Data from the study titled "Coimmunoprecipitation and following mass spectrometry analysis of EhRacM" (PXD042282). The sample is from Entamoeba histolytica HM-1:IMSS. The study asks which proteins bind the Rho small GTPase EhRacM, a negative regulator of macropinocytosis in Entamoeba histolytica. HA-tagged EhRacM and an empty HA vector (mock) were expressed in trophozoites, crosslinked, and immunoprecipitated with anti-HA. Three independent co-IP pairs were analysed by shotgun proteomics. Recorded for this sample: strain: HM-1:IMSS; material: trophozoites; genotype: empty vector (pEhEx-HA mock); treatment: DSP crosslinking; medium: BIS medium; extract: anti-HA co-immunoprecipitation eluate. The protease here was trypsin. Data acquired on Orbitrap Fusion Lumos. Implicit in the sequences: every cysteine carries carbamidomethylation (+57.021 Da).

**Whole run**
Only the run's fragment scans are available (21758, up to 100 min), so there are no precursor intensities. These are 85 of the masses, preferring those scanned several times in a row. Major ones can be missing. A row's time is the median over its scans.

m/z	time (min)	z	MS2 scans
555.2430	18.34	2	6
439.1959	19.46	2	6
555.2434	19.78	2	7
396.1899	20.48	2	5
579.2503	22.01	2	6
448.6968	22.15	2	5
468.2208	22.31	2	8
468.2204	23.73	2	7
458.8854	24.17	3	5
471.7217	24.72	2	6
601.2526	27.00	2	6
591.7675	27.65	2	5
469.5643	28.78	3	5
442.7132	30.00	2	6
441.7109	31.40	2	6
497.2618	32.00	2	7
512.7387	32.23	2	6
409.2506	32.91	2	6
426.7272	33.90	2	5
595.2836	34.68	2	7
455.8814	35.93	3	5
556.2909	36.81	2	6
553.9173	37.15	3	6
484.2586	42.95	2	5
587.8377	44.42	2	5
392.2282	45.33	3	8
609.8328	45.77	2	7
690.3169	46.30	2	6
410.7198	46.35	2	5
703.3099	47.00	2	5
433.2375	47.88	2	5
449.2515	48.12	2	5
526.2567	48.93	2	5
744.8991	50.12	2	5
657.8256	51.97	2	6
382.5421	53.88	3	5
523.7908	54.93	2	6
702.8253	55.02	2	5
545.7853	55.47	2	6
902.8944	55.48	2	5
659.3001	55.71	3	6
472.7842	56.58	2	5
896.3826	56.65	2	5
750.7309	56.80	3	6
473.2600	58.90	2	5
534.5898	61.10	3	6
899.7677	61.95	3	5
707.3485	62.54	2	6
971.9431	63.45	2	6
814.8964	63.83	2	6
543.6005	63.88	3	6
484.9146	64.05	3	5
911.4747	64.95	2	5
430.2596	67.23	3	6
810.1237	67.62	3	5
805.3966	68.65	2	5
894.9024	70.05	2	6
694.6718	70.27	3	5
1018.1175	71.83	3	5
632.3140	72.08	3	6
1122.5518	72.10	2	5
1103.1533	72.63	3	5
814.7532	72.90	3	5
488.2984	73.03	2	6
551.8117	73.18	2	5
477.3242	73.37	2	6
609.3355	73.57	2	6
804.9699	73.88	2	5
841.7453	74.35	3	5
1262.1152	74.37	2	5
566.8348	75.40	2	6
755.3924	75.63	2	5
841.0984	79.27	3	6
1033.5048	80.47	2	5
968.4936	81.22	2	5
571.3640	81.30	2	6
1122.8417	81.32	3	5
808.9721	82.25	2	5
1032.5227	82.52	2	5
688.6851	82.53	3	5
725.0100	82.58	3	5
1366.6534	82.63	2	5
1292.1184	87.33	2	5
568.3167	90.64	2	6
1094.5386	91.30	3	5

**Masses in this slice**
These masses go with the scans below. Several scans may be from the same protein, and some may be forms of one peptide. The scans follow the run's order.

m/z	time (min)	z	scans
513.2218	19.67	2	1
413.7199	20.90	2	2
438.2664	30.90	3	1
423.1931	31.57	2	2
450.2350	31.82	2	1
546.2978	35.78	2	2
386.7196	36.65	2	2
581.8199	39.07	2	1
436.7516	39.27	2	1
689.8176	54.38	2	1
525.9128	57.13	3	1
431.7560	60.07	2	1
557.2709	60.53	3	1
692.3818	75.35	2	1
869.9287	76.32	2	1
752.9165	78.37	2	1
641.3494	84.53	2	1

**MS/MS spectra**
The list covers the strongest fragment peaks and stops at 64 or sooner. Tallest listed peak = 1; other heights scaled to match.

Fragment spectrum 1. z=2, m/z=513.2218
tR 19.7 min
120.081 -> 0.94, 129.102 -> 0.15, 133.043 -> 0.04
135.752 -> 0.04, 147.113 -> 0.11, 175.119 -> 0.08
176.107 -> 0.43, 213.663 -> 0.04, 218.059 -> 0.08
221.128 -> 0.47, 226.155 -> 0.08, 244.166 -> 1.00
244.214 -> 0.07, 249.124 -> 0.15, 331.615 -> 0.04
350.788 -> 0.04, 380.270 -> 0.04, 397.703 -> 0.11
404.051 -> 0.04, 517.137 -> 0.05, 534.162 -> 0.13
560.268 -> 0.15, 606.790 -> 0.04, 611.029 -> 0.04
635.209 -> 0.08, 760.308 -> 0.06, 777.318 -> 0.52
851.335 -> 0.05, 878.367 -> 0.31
Assignments: 120.081 is imm F; 129.102 is y1-H2O; 133.043 is imm C(cam); 147.113 is y1; 218.059 is GC internal; 221.128 is a2; 226.155 is y2-H2O; 244.166 is y2; 249.124 is b2; 560.268 is y5; 777.318 is y7; 878.367 is y8
Call: FTGCSNDPK
Conf.: 0.99
Could also be: none close

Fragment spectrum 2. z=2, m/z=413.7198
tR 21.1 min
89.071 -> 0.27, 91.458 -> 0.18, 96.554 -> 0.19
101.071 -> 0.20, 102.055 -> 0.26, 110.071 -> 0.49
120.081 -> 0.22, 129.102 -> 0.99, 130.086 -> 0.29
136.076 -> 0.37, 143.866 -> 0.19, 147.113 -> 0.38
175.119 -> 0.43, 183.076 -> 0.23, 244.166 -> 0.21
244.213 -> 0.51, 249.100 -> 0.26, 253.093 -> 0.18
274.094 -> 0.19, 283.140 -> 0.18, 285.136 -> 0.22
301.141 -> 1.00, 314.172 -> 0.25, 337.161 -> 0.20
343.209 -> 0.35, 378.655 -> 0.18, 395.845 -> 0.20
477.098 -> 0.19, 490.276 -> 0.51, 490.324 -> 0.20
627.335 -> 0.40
Assignments: 101.071 is imm Q; 110.071 is imm H; 120.081 is imm F; 175.119 is y1; 183.076 is b2-NH3; 314.172 is y5++; 337.161 is b3; 343.209 is y3; 490.276 is y4; 627.335 is y5
Call: AQHFPAR
Conf.: 0.95
Could also be: none close

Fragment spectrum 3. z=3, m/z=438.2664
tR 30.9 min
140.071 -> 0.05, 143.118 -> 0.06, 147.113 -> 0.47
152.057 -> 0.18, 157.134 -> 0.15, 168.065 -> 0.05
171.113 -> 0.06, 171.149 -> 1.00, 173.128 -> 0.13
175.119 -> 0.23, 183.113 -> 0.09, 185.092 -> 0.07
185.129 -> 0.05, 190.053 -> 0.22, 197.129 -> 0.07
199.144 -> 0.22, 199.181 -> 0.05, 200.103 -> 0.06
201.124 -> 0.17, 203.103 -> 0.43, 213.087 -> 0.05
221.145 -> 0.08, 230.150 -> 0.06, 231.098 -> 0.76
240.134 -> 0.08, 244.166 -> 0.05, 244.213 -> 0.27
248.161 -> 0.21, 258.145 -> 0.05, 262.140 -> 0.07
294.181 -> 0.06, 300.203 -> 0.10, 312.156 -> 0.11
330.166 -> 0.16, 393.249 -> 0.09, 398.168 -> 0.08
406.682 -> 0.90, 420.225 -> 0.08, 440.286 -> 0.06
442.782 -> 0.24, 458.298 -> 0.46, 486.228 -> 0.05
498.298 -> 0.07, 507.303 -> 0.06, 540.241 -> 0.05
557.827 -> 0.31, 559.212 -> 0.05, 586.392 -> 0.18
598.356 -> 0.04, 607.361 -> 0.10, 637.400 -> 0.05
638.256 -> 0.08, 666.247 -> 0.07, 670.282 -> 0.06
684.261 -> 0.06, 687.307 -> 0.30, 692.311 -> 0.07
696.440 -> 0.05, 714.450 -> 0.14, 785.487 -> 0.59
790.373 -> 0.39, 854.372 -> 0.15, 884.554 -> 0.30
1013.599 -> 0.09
Assignments: 143.118 is VA-CO internal; 147.113 is y1; 171.113 is VA internal; 171.149 is a2; 173.128 is VT-CO internal; 183.113 is VT-H2O internal; 199.144 is b2; 200.103 is AQ internal; 201.124 is VT internal; 203.103 is TE-CO internal; 213.087 is TE-H2O internal; 230.150 is y2-H2O; 231.098 is TE internal; 248.161 is y2; 312.156 is VTE-H2O internal; 330.166 is VTE internal; 393.249 is y7++; 440.286 is y4-H2O; 442.782 is y8++; 458.298 is y4; 498.298 is y9-H2O++; 507.303 is y9++; 557.827 is y10++; 586.392 is y5; 598.356 is y11-H2O++; 607.361 is y11++; 696.440 is y6-H2O; 714.450 is y6; 785.487 is y7; 884.554 is y8; 1013.599 is y9
Call: VVTEVAQKPITK
Conf.: 0.99
Could also be: none close

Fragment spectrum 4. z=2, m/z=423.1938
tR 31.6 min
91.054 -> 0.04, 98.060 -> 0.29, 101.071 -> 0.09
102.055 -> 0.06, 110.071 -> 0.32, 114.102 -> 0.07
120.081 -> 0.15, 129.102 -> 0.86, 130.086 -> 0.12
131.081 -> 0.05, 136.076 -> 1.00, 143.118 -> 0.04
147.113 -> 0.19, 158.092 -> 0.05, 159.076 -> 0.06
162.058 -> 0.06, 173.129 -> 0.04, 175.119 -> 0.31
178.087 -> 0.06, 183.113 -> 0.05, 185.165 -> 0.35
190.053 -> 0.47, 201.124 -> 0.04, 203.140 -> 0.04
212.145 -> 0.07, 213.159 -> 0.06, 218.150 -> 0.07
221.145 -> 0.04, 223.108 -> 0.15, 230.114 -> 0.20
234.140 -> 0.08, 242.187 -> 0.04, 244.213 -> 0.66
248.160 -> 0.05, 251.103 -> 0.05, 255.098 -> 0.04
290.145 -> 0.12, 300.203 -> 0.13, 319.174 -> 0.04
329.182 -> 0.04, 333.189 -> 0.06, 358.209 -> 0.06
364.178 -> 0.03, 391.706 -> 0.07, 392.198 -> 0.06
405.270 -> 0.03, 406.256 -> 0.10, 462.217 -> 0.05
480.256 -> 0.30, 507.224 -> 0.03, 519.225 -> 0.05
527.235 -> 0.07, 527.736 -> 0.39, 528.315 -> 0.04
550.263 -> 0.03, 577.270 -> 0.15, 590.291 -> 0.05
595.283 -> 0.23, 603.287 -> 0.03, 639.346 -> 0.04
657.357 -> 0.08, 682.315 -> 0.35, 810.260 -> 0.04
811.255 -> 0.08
Assignments: 120.081 is imm F; 136.076 is imm Y; 158.092 is y1-NH3; 175.119 is y1; 223.108 is a2; 251.103 is b2; 333.189 is y3; 480.256 is y4; 577.270 is y5-H2O; 595.283 is y5; 682.315 is y6
Call: YSDFGTR
Conf.: 0.98
Could also be: none close

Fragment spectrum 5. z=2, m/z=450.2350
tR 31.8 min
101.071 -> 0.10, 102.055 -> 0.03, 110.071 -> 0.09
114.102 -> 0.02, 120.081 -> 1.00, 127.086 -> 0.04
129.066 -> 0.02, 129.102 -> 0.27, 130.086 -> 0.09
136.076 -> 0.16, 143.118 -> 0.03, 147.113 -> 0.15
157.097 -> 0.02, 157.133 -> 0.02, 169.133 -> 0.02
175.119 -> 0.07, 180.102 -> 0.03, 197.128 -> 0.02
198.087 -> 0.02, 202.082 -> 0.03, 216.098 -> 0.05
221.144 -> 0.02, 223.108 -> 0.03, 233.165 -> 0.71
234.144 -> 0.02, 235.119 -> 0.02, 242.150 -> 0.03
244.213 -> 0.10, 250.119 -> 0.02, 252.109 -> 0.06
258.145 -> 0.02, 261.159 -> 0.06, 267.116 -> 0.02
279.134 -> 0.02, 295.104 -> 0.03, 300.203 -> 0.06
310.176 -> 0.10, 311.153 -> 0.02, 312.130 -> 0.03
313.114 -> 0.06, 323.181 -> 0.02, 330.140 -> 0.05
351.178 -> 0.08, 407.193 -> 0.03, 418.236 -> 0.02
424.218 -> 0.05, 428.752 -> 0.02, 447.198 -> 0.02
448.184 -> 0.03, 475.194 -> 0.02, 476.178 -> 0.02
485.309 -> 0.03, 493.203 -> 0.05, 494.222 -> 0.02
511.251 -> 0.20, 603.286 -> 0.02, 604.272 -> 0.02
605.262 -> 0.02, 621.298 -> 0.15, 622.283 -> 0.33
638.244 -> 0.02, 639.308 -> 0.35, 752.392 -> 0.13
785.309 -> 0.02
Assignments: 101.071 is imm Q; 120.081 is imm F; 129.102 is y1-H2O; 130.086 is y1-NH3; 136.076 is imm Y; 147.113 is y1; 198.087 is QS-H2O internal; 202.082 is SN internal; 216.098 is QS internal; 233.165 is a2; 242.150 is IQ internal; 261.159 is b2; 310.176 is y2; 311.153 is y5-H2O++; 312.130 is QSN-H2O internal; 330.140 is QSN internal; 407.193 is y3-NH3; 424.218 is y3; 493.203 is QSNY internal; 494.222 is y4-NH3; 511.251 is y4; 621.298 is y5-H2O; 622.283 is y5-NH3; 639.308 is y5; 752.392 is y6
Call: FIQSNYK
Conf.: 0.99
Could also be: none close

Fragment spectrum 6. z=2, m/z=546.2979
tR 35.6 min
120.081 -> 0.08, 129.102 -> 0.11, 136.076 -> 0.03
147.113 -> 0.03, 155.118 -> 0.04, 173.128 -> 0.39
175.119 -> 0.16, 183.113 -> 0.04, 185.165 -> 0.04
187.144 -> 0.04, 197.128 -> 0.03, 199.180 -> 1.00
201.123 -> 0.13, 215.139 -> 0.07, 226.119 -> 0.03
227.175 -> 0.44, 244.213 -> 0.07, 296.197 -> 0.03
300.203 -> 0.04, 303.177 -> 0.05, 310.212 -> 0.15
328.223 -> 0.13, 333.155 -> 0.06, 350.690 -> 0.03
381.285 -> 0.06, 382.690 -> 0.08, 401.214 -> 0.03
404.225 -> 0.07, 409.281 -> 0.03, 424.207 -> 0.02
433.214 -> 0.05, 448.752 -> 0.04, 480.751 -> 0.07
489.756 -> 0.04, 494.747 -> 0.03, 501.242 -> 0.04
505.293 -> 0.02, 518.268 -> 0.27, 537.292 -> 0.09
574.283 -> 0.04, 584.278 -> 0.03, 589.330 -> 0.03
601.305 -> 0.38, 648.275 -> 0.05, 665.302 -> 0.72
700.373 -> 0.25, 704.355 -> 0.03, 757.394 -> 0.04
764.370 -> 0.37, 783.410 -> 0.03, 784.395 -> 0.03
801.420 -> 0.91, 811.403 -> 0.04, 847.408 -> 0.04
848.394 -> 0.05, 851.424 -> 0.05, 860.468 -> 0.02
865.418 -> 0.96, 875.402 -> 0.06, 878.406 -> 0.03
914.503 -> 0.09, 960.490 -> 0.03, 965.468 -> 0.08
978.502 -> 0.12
Assignments: 173.128 is TV-CO internal; 175.119 is y1; 183.113 is TV-H2O internal; 187.144 is LT-CO internal; 197.128 is LT-H2O internal; 199.180 is a2; 201.123 is TV internal; 215.139 is LT internal; 227.175 is b2; 303.177 is y2; 310.212 is b3-H2O; 328.223 is b3; 333.155 is y5++; 350.690 is y6-CH4SO++; 382.690 is y6++; 401.214 is y7-CH4SO++; 404.225 is y3; 409.281 is b4-H2O; 424.207 is y7-H2O++; 433.214 is y7++; 480.751 is y8-H2O++; 489.756 is y8++; 501.242 is y4-NH3; 518.268 is y4; 537.292 is prec-H2O++; 601.305 is y5-CH4SO; 648.275 is y5-NH3; 665.302 is y5; 700.373 is y6-CH4SO; 764.370 is y6; 801.420 is y7-CH4SO; 847.408 is y7-H2O; 848.394 is y7-NH3; 865.418 is y7; 914.503 is y8-CH4SO; 960.490 is y8-H2O; 978.502 is y8
Call: LLTVM(+15.99)NTQR
Conf.: 0.99
Could also be: none close
Likely also present: KNFDVEVSR [z=2] - 589.330 is y5; 704.355 is y6; 851.424 is y7; 965.468 is y8

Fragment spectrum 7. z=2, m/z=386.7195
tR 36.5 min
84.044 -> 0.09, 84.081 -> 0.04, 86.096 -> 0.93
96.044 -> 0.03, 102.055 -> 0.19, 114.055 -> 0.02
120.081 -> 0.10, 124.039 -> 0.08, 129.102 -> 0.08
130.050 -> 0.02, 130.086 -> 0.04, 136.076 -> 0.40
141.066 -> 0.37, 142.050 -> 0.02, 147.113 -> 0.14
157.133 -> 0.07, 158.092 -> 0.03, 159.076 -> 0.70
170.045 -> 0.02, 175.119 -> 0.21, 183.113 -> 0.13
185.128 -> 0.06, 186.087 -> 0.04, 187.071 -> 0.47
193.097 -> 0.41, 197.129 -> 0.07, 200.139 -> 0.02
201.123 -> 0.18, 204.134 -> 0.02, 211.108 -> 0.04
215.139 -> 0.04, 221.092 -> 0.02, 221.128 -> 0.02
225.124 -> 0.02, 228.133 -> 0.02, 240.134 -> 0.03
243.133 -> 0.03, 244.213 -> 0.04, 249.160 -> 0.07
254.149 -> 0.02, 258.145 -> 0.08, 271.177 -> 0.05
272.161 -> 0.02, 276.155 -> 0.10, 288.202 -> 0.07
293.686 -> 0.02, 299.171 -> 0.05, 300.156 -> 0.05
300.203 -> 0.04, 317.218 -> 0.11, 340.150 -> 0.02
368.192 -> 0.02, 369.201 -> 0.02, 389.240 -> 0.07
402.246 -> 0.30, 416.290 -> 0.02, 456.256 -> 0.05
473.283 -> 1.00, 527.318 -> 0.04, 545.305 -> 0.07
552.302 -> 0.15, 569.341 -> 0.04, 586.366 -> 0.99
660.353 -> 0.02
Assignments: 84.044 is imm E-H2O; 86.096 is imm L/I; 102.055 is imm E; 157.133 is LA-CO internal; 158.092 is y1-NH3; 159.076 is a2; 175.119 is y1; 185.128 is LA internal; 186.087 is AN internal; 187.071 is b2; 200.139 is NL-CO internal; 215.139 is EL-CO internal; 225.124 is EL-H2O internal; 228.133 is NL internal; 243.133 is EL internal; 271.177 is y2-NH3; 272.161 is a3; 288.202 is y2; 293.686 is y5++; 299.171 is LAN internal; 300.156 is b3; 402.246 is y3; 456.256 is y4-NH3; 473.283 is y4; 569.341 is y5-NH3; 586.366 is y5
Call: GELANLR
Conf.: 0.99
Could also be: none close

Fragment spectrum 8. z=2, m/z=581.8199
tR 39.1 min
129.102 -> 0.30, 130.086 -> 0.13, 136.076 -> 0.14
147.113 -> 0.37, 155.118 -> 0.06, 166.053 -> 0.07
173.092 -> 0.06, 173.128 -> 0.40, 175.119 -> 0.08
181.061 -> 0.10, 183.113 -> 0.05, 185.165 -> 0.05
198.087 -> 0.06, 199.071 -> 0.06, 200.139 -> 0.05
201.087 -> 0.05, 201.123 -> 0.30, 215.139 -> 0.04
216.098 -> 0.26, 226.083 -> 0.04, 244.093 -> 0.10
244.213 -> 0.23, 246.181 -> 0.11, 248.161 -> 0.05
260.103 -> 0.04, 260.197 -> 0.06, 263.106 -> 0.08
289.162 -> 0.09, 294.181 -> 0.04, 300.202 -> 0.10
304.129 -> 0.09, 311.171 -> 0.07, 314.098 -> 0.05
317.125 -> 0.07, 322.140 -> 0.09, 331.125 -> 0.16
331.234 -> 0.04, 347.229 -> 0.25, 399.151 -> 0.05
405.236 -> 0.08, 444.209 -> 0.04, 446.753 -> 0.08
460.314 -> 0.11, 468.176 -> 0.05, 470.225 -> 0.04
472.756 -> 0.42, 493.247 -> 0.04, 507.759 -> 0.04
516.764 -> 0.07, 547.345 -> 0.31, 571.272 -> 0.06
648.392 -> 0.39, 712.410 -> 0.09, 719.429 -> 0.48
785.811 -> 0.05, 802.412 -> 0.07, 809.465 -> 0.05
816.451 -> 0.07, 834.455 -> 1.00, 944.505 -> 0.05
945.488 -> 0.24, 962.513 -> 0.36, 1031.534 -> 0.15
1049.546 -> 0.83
Assignments: 129.102 is y1-H2O; 130.086 is y1-NH3; 147.113 is y1; 173.092 is AT internal; 173.128 is a2; 183.113 is b2-H2O; 198.087 is SQ-H2O internal; 201.123 is b2; 215.139 is LT internal; 216.098 is SQ internal; 244.093 is QD internal; 246.181 is y2; 311.171 is b3-H2O; 331.125 is SQD internal; 347.229 is y3; 444.209 is b4; 460.314 is y4; 472.756 is y9-H2O++; 516.764 is y10-NH3++; 547.345 is y5; 648.392 is y6; 719.429 is y7; 816.451 is y8-H2O; 834.455 is y8; 944.505 is y9-H2O; 945.488 is y9-NH3; 962.513 is y9; 1031.534 is y10-H2O; 1049.546 is y10
Call: ISQDATSLTVK
Conf.: 0.99
Could also be: none close

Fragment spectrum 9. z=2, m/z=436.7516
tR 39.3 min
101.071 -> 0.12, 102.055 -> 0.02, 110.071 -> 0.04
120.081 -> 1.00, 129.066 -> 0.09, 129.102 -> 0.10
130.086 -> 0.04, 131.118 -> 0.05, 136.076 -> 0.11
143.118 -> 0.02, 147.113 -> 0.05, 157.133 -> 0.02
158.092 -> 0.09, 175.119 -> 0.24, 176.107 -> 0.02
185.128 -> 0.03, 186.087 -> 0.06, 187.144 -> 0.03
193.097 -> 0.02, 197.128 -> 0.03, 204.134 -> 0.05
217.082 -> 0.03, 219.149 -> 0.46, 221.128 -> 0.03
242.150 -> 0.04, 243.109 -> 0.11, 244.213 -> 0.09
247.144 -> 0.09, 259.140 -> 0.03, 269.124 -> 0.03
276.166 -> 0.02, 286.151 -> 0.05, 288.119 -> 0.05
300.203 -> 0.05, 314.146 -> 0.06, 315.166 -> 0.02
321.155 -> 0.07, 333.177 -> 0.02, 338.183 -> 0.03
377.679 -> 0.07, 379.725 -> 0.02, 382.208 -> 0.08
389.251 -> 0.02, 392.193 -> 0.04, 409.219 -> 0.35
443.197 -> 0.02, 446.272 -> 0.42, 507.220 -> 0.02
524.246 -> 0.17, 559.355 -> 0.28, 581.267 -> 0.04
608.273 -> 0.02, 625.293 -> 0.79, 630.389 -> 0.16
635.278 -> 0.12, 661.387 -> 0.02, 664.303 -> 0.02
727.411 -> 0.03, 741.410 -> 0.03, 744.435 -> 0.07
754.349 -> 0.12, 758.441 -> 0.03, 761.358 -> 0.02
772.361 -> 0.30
Assignments: 101.071 is a2; 129.066 is b2; 158.092 is y1-NH3; 175.119 is y1; 242.150 is ALG internal; 243.109 is b3; 259.140 is y2-NH3; 276.166 is y2; 286.151 is a4; 314.146 is b4; 389.251 is y3; 409.219 is b5-H2O; 446.272 is y4; 559.355 is y5; 630.389 is y6; 727.411 is y7-NH3; 744.435 is y7
Call: GANALGLTR
Conf.: 0.99
Could also be: none close

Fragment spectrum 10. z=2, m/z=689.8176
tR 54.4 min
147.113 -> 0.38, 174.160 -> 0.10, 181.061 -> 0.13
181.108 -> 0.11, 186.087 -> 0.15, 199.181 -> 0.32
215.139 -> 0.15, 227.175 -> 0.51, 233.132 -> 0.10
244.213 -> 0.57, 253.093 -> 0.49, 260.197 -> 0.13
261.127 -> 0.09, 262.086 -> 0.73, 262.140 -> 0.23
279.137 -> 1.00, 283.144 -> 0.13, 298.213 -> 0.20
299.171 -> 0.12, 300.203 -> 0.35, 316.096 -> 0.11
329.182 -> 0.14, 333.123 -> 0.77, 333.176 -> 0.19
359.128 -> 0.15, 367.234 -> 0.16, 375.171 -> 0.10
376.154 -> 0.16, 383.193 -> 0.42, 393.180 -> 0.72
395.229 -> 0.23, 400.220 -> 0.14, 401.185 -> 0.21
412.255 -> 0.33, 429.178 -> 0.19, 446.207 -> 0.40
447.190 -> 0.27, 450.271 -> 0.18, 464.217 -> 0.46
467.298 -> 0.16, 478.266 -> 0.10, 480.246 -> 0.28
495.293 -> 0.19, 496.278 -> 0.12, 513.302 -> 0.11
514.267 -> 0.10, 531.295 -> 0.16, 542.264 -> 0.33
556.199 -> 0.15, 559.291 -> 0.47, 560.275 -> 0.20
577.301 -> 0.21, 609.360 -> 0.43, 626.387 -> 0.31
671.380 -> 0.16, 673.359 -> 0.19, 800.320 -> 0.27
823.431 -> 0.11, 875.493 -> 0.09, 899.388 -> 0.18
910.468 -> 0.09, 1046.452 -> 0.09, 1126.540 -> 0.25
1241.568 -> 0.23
Assignments: 147.113 is y1; 253.093 is b2; 262.140 is y2; 333.176 is y3; 480.246 is y4; 556.199 is b5; 800.320 is b7; 823.431 is y7; 899.388 is b8; 910.468 is y8; 1046.452 is b9; 1126.540 is y10; 1241.568 is y11
Call: HDSESPFVFADK
Conf.: 0.99
Could also be: none close

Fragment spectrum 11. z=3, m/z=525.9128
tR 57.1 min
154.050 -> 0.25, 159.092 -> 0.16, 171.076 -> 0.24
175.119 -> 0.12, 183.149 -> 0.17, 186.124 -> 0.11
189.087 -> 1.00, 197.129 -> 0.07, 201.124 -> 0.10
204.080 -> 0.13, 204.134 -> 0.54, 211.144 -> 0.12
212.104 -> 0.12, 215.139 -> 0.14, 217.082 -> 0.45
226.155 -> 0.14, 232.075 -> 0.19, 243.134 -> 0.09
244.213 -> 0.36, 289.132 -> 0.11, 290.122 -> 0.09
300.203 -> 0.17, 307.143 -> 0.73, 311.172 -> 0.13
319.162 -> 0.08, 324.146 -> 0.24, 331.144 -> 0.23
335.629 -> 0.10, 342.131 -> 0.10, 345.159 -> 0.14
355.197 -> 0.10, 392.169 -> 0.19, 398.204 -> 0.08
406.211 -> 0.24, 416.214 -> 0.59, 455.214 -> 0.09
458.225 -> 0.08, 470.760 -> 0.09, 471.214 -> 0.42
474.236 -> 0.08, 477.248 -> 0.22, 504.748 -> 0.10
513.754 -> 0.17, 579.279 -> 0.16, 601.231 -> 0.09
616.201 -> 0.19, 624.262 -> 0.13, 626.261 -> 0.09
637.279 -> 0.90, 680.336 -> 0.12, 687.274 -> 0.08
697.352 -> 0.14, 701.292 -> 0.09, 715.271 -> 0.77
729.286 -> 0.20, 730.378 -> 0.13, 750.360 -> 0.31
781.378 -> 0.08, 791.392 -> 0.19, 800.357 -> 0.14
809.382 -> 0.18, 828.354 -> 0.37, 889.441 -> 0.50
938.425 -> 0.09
Assignments: 159.092 is imm W; 186.124 is y2-H2O; 189.087 is a2; 204.134 is y2; 217.082 is b2; 311.172 is PNV internal; 319.162 is y3; 398.204 is y4-H2O; 416.214 is y4; 471.214 is FWH internal; 474.236 is PNVY internal; 504.748 is y9-H2O++; 513.754 is y9++; 579.279 is y5; 889.441 is y8
Call: SEFWHPNVYPDGK
Conf.: 0.99
Could also be: none close
Likely also present: VPEDCNIICAVCK [z=3] - 197.129 is b2; 307.143 is y2; 406.211 is y3; 477.248 is y4; 601.231 is b5; 637.279 is y5; 715.271 is b6; 750.360 is y6; 828.354 is b7

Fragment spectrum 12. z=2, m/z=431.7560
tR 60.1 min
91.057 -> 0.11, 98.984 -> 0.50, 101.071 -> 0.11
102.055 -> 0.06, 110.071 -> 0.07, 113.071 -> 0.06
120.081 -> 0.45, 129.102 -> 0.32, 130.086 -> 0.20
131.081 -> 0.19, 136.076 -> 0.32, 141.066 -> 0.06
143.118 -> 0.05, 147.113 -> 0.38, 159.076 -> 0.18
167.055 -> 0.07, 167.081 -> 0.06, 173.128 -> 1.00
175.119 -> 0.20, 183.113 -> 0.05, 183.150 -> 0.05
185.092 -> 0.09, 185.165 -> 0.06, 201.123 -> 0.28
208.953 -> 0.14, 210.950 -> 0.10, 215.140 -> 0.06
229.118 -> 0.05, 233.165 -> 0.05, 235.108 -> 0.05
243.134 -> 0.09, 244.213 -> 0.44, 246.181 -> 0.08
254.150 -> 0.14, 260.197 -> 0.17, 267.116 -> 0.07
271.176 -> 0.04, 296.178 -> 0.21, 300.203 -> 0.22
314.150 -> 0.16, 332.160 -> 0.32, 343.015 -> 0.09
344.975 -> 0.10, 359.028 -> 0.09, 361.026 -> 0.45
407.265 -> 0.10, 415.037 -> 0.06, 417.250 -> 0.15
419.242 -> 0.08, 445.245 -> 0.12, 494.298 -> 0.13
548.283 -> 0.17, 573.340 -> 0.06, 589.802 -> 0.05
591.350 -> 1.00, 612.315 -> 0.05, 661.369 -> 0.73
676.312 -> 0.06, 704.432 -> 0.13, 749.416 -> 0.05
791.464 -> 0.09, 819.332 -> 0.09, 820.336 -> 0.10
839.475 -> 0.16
Assignments: 120.081 is imm F; 129.102 is y1-H2O; 130.086 is y1-NH3; 131.081 is a2; 141.066 is b2-H2O; 147.113 is y1; 159.076 is b2; 254.150 is b3-H2O; 260.197 is y2; 296.178 is y5++; 314.150 is PSF-H2O internal; 332.160 is PSF internal; 407.265 is y3; 445.245 is LPSF internal; 494.298 is y4; 573.340 is y5-H2O; 591.350 is y5; 704.432 is y6; 791.464 is y7
Call: ASLPSFIK
Conf.: 0.99
Could also be: none close

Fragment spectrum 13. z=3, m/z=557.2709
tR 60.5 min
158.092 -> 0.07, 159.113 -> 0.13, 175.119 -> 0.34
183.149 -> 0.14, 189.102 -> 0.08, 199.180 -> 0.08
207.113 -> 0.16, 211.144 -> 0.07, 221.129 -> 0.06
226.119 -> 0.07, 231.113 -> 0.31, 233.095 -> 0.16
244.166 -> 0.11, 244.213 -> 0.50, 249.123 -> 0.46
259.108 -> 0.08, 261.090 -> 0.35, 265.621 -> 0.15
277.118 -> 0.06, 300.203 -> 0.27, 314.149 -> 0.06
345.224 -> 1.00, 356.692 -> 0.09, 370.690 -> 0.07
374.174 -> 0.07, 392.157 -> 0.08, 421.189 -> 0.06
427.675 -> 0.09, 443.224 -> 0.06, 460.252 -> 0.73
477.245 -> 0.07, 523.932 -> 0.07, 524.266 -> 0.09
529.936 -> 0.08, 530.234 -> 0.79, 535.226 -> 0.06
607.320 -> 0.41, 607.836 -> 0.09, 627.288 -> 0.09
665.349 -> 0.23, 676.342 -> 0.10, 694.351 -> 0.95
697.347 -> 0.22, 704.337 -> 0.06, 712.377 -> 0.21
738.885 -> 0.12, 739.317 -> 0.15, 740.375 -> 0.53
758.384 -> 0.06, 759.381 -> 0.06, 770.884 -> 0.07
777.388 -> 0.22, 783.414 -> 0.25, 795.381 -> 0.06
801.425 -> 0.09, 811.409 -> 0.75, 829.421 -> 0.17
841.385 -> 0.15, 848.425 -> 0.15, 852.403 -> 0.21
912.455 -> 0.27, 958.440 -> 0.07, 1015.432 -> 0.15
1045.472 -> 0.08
Assignments: 158.092 is y1-NH3; 175.119 is y1; 183.149 is PL-CO internal; 211.144 is PL internal; 249.123 is a2; 259.108 is b2-H2O; 265.621 is b4-H2O++; 277.118 is b2; 314.149 is b5-H2O++; 345.224 is y3; 370.690 is b6-H2O++; 443.224 is y4-NH3; 460.252 is y4; 530.234 is b4-H2O; 607.320 is y5; 627.288 is b5-H2O; 665.349 is y12-CH4SO++; 676.342 is y6-H2O; 694.351 is y6; 697.347 is y12++; 738.885 is y13-CH4SO++; 740.375 is b6-H2O; 758.384 is b6; 770.884 is y13++; 777.388 is y7-CH4SO; 801.425 is a7; 811.409 is b7-H2O; 829.421 is b7; 841.385 is y7; 848.425 is y8-CH4SO; 912.455 is b8-CH4SO; 958.440 is b8-H2O; 1045.472 is b9-H2O
Call: EFDRPLAM(+15.99)SFDGIR
Conf.: 0.99
Could also be: none close

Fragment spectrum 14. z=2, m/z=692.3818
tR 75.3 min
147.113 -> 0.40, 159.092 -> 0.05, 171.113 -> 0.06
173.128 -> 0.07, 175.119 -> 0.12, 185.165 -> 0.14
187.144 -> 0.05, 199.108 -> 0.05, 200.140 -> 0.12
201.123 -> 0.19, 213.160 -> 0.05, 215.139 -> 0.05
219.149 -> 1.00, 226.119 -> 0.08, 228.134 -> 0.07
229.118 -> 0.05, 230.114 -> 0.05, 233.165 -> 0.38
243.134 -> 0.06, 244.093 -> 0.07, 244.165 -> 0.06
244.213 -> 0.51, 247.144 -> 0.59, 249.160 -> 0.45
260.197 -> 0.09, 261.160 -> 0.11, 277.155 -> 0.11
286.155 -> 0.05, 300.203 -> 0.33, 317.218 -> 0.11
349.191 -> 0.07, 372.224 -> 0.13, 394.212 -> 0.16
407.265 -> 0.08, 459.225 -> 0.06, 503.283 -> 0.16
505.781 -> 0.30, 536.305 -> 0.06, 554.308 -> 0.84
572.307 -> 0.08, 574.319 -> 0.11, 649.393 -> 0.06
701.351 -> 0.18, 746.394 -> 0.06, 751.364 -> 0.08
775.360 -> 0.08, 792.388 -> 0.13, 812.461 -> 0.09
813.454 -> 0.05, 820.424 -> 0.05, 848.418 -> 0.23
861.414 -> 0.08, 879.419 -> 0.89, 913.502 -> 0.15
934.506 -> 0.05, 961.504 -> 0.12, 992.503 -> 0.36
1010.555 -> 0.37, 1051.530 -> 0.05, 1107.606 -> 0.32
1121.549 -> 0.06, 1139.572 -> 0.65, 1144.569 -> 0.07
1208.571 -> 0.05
Assignments: 147.113 is y1; 249.160 is a2; 260.197 is y2; 277.155 is b2; 407.265 is y3; 459.225 is PPTY internal; 503.283 is IEFI internal; 505.781 is y8++; 536.305 is y4; 554.308 is y9++; 572.307 is b5; 649.393 is y5; 701.351 is PPTYIE internal; 751.364 is PTYIEF internal; 812.461 is y6; 913.502 is y7; 1010.555 is y8; 1107.606 is y9
Call: YLPPTYIEFIK
Conf.: 0.99
Could also be: none close

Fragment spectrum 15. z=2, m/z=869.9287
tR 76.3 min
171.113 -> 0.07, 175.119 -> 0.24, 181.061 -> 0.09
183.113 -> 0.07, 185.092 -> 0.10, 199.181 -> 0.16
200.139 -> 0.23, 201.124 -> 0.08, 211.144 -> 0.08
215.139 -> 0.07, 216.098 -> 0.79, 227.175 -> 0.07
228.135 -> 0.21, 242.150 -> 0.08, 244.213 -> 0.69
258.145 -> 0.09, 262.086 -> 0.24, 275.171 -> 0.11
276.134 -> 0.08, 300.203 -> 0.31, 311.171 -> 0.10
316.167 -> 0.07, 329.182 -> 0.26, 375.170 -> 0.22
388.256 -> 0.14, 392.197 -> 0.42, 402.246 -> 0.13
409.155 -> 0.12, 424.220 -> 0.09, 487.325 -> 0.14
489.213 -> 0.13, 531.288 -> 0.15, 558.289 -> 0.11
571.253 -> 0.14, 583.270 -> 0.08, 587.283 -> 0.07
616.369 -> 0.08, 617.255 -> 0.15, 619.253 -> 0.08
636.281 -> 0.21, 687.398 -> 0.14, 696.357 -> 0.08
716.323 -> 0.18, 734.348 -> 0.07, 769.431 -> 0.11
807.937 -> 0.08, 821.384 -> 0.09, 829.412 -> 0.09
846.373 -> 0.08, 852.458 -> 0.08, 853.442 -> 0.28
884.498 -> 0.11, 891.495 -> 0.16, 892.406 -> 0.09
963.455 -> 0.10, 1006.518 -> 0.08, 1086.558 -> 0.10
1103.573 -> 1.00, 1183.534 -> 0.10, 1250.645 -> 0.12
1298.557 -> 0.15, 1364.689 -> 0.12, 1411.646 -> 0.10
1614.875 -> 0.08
Assignments: 200.139 is a2; 228.135 is b2; 258.145 is y2-NH3; 275.171 is y2; 276.134 is GFA internal; 311.171 is b3-CH4SO; 375.170 is b3; 388.256 is y3; 409.155 is M(+15.99)NF internal; 487.325 is y4; 489.213 is b4; 616.369 is y5; 617.255 is PDGFAE internal; 619.253 is b5-NH3; 636.281 is b5; 687.398 is y6; 891.495 is y8; 1006.518 is y9; 1086.558 is y10-NH3; 1103.573 is y10; 1250.645 is y11; 1364.689 is y12
Call: NLM(+15.99)NFPDGFAEVLQK
Conf.: 0.99
Could also be: none close

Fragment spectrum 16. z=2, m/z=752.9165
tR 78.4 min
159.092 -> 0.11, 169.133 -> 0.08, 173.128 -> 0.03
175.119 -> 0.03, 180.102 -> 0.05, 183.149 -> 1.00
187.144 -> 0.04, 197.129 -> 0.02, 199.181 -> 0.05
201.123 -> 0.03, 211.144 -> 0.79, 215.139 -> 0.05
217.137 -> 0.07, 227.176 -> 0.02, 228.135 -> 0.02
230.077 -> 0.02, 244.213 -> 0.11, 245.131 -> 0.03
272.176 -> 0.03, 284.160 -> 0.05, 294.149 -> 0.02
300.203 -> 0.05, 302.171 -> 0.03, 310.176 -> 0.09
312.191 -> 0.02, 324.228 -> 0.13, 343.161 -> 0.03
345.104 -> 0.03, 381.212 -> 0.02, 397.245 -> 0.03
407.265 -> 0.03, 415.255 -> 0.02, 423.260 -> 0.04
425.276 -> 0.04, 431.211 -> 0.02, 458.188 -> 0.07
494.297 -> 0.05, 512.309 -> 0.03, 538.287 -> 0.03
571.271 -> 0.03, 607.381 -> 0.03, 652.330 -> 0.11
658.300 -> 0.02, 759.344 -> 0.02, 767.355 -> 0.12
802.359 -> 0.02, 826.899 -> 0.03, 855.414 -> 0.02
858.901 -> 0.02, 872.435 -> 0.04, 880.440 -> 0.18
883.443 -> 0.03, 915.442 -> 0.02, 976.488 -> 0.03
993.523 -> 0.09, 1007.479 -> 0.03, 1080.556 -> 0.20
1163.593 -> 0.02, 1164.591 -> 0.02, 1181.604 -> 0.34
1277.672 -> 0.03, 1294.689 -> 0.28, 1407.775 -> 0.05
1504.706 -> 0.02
Assignments: 173.128 is SI-CO internal; 183.149 is a2; 187.144 is IT-CO internal; 197.129 is IT-H2O internal; 199.181 is II-CO internal; 201.123 is SI internal; 211.144 is b2; 215.139 is IT internal; 227.176 is II internal; 230.077 is DN internal; 284.160 is ITS-H2O internal; 302.171 is ITS internal; 310.176 is y2; 324.228 is b3; 343.161 is LDN internal; 345.104 is DND internal; 407.265 is b4-H2O; 415.255 is IITS internal; 423.260 is y3; 425.276 is b4; 458.188 is LDND internal; 494.297 is b5-H2O; 512.309 is b5; 538.287 is y4; 607.381 is b6-H2O; 652.330 is y5; 767.355 is y6; 880.440 is y7; 993.523 is y8; 1080.556 is y9; 1163.593 is y10-H2O; 1164.591 is y10-H2O isotope; 1181.604 is y10; 1277.672 is y11-NH3; 1294.689 is y11; 1407.775 is y12
Call: PIITSILDNDLYK
Conf.: 0.99
Could also be: none close

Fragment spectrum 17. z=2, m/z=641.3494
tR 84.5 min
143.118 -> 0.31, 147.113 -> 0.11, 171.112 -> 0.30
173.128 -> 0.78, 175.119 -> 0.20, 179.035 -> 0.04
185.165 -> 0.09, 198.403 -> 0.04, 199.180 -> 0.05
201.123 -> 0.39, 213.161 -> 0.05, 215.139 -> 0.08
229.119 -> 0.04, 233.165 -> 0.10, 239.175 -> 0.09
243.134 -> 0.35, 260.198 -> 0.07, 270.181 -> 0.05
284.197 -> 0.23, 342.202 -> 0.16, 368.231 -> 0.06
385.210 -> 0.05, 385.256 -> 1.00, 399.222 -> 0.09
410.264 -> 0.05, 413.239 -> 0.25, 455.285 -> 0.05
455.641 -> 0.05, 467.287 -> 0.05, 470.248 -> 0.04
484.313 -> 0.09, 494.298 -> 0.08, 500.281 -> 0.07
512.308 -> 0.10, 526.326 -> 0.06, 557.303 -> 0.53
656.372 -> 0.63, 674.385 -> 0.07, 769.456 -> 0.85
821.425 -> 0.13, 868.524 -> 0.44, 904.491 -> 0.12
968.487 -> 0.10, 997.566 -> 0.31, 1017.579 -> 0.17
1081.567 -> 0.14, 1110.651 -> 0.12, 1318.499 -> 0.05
Assignments: 147.113 is y1; 173.128 is a2; 201.123 is b2; 260.198 is y2; 342.202 is DLL internal; 656.372 is y5-H2O; 674.385 is y5; 821.425 is y6; 904.491 is y7-CH4SO; 968.487 is y7; 1017.579 is y8-CH4SO; 1081.567 is y8
Call: TVLFM(+15.99)WDLLK
Conf.: 0.99
Could also be: none close
Likely also present: GILEVLVGDPLR [z=2] - 171.112 is b2; 175.119 is y1; 284.197 is b3; 385.256 is y3; 413.239 is b4; 500.281 is y4; 512.308 is b5; 557.303 is y5; 769.456 is y7; 868.524 is y8; 997.566 is y9; 1110.651 is y10

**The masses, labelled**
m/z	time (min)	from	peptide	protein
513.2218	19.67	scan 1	FTGCSNDPK	Uncharacterized protein (C4LXY2)
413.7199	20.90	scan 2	AQHFPAR	60S ribosomal protein L35, putative (C4MB46)
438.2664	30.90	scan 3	VVTEVAQKPITK	Uncharacterized protein (C4LXY2)
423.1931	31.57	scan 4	YSDFGTR	nicotinate phosphoribosyltransferase (C4LUN7)
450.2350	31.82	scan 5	FIQSNYK	Ubiquitin-conjugating enzyme family protein (C4M0U2)
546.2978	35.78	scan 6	LLTVM(+15.99)NTQR	60S ribosomal protein L35, putative (C4MB46)
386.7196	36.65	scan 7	GELANLR	60S ribosomal protein L35, putative (C4MB46)
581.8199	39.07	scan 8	ISQDATSLTVK	Uncharacterized protein (C4LXY2)
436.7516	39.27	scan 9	GANALGLTR	nicotinate phosphoribosyltransferase (C4LUN7)
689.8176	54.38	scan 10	HDSESPFVFADK	nicotinate phosphoribosyltransferase (C4LUN7)
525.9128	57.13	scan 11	SEFWHPNVYPDGK	Ubiquitin-conjugating enzyme family protein (C4M0U2)
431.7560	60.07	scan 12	ASLPSFIK	Ubiquitin-conjugating enzyme family protein (C4M0U2)
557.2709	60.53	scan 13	EFDRPLAM(+15.99)SFDGIR	nicotinate phosphoribosyltransferase (C4LUN7)
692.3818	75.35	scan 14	YLPPTYIEFIK	nicotinate phosphoribosyltransferase (C4LUN7)
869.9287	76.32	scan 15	NLM(+15.99)NFPDGFAEVLQK	nicotinate phosphoribosyltransferase (C4LUN7)
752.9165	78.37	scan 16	PIITSILDNDLYK	nicotinate phosphoribosyltransferase (C4LUN7)
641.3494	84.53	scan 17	TVLFM(+15.99)WDLLK	Uncharacterized protein (C4LXY2)

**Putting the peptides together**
- Scans 1, 3, 8 and 17: 4 peptides of Uncharacterized protein (EHI_035510, C4LXY2). These scans cover residues 82-101, 124-135 and 147-156 of its 262 residues.
- Scans 2, 6 and 7: 3 peptides of 60S ribosomal protein L35, putative (EHI_042720, C4MB46). These scans cover residues 15-21, 46-54 and 100-106 of its 112 residues.
- Scans 4, 9, 10, 13, 14, 15 and 16: 7 peptides of nicotinate phosphoribosyltransferase (EHI_023260, C4LUN7). These scans cover residues 2-14, 38-52, 75-85, 160-166, 225-233 and 258-283 of its 390 residues.
- Scans 5, 11 and 12: 3 peptides of Ubiquitin-conjugating enzyme family protein (EHI_100110, C4M0U2). These scans cover residues 6-12, 73-85 and 162-169 of its 219 residues.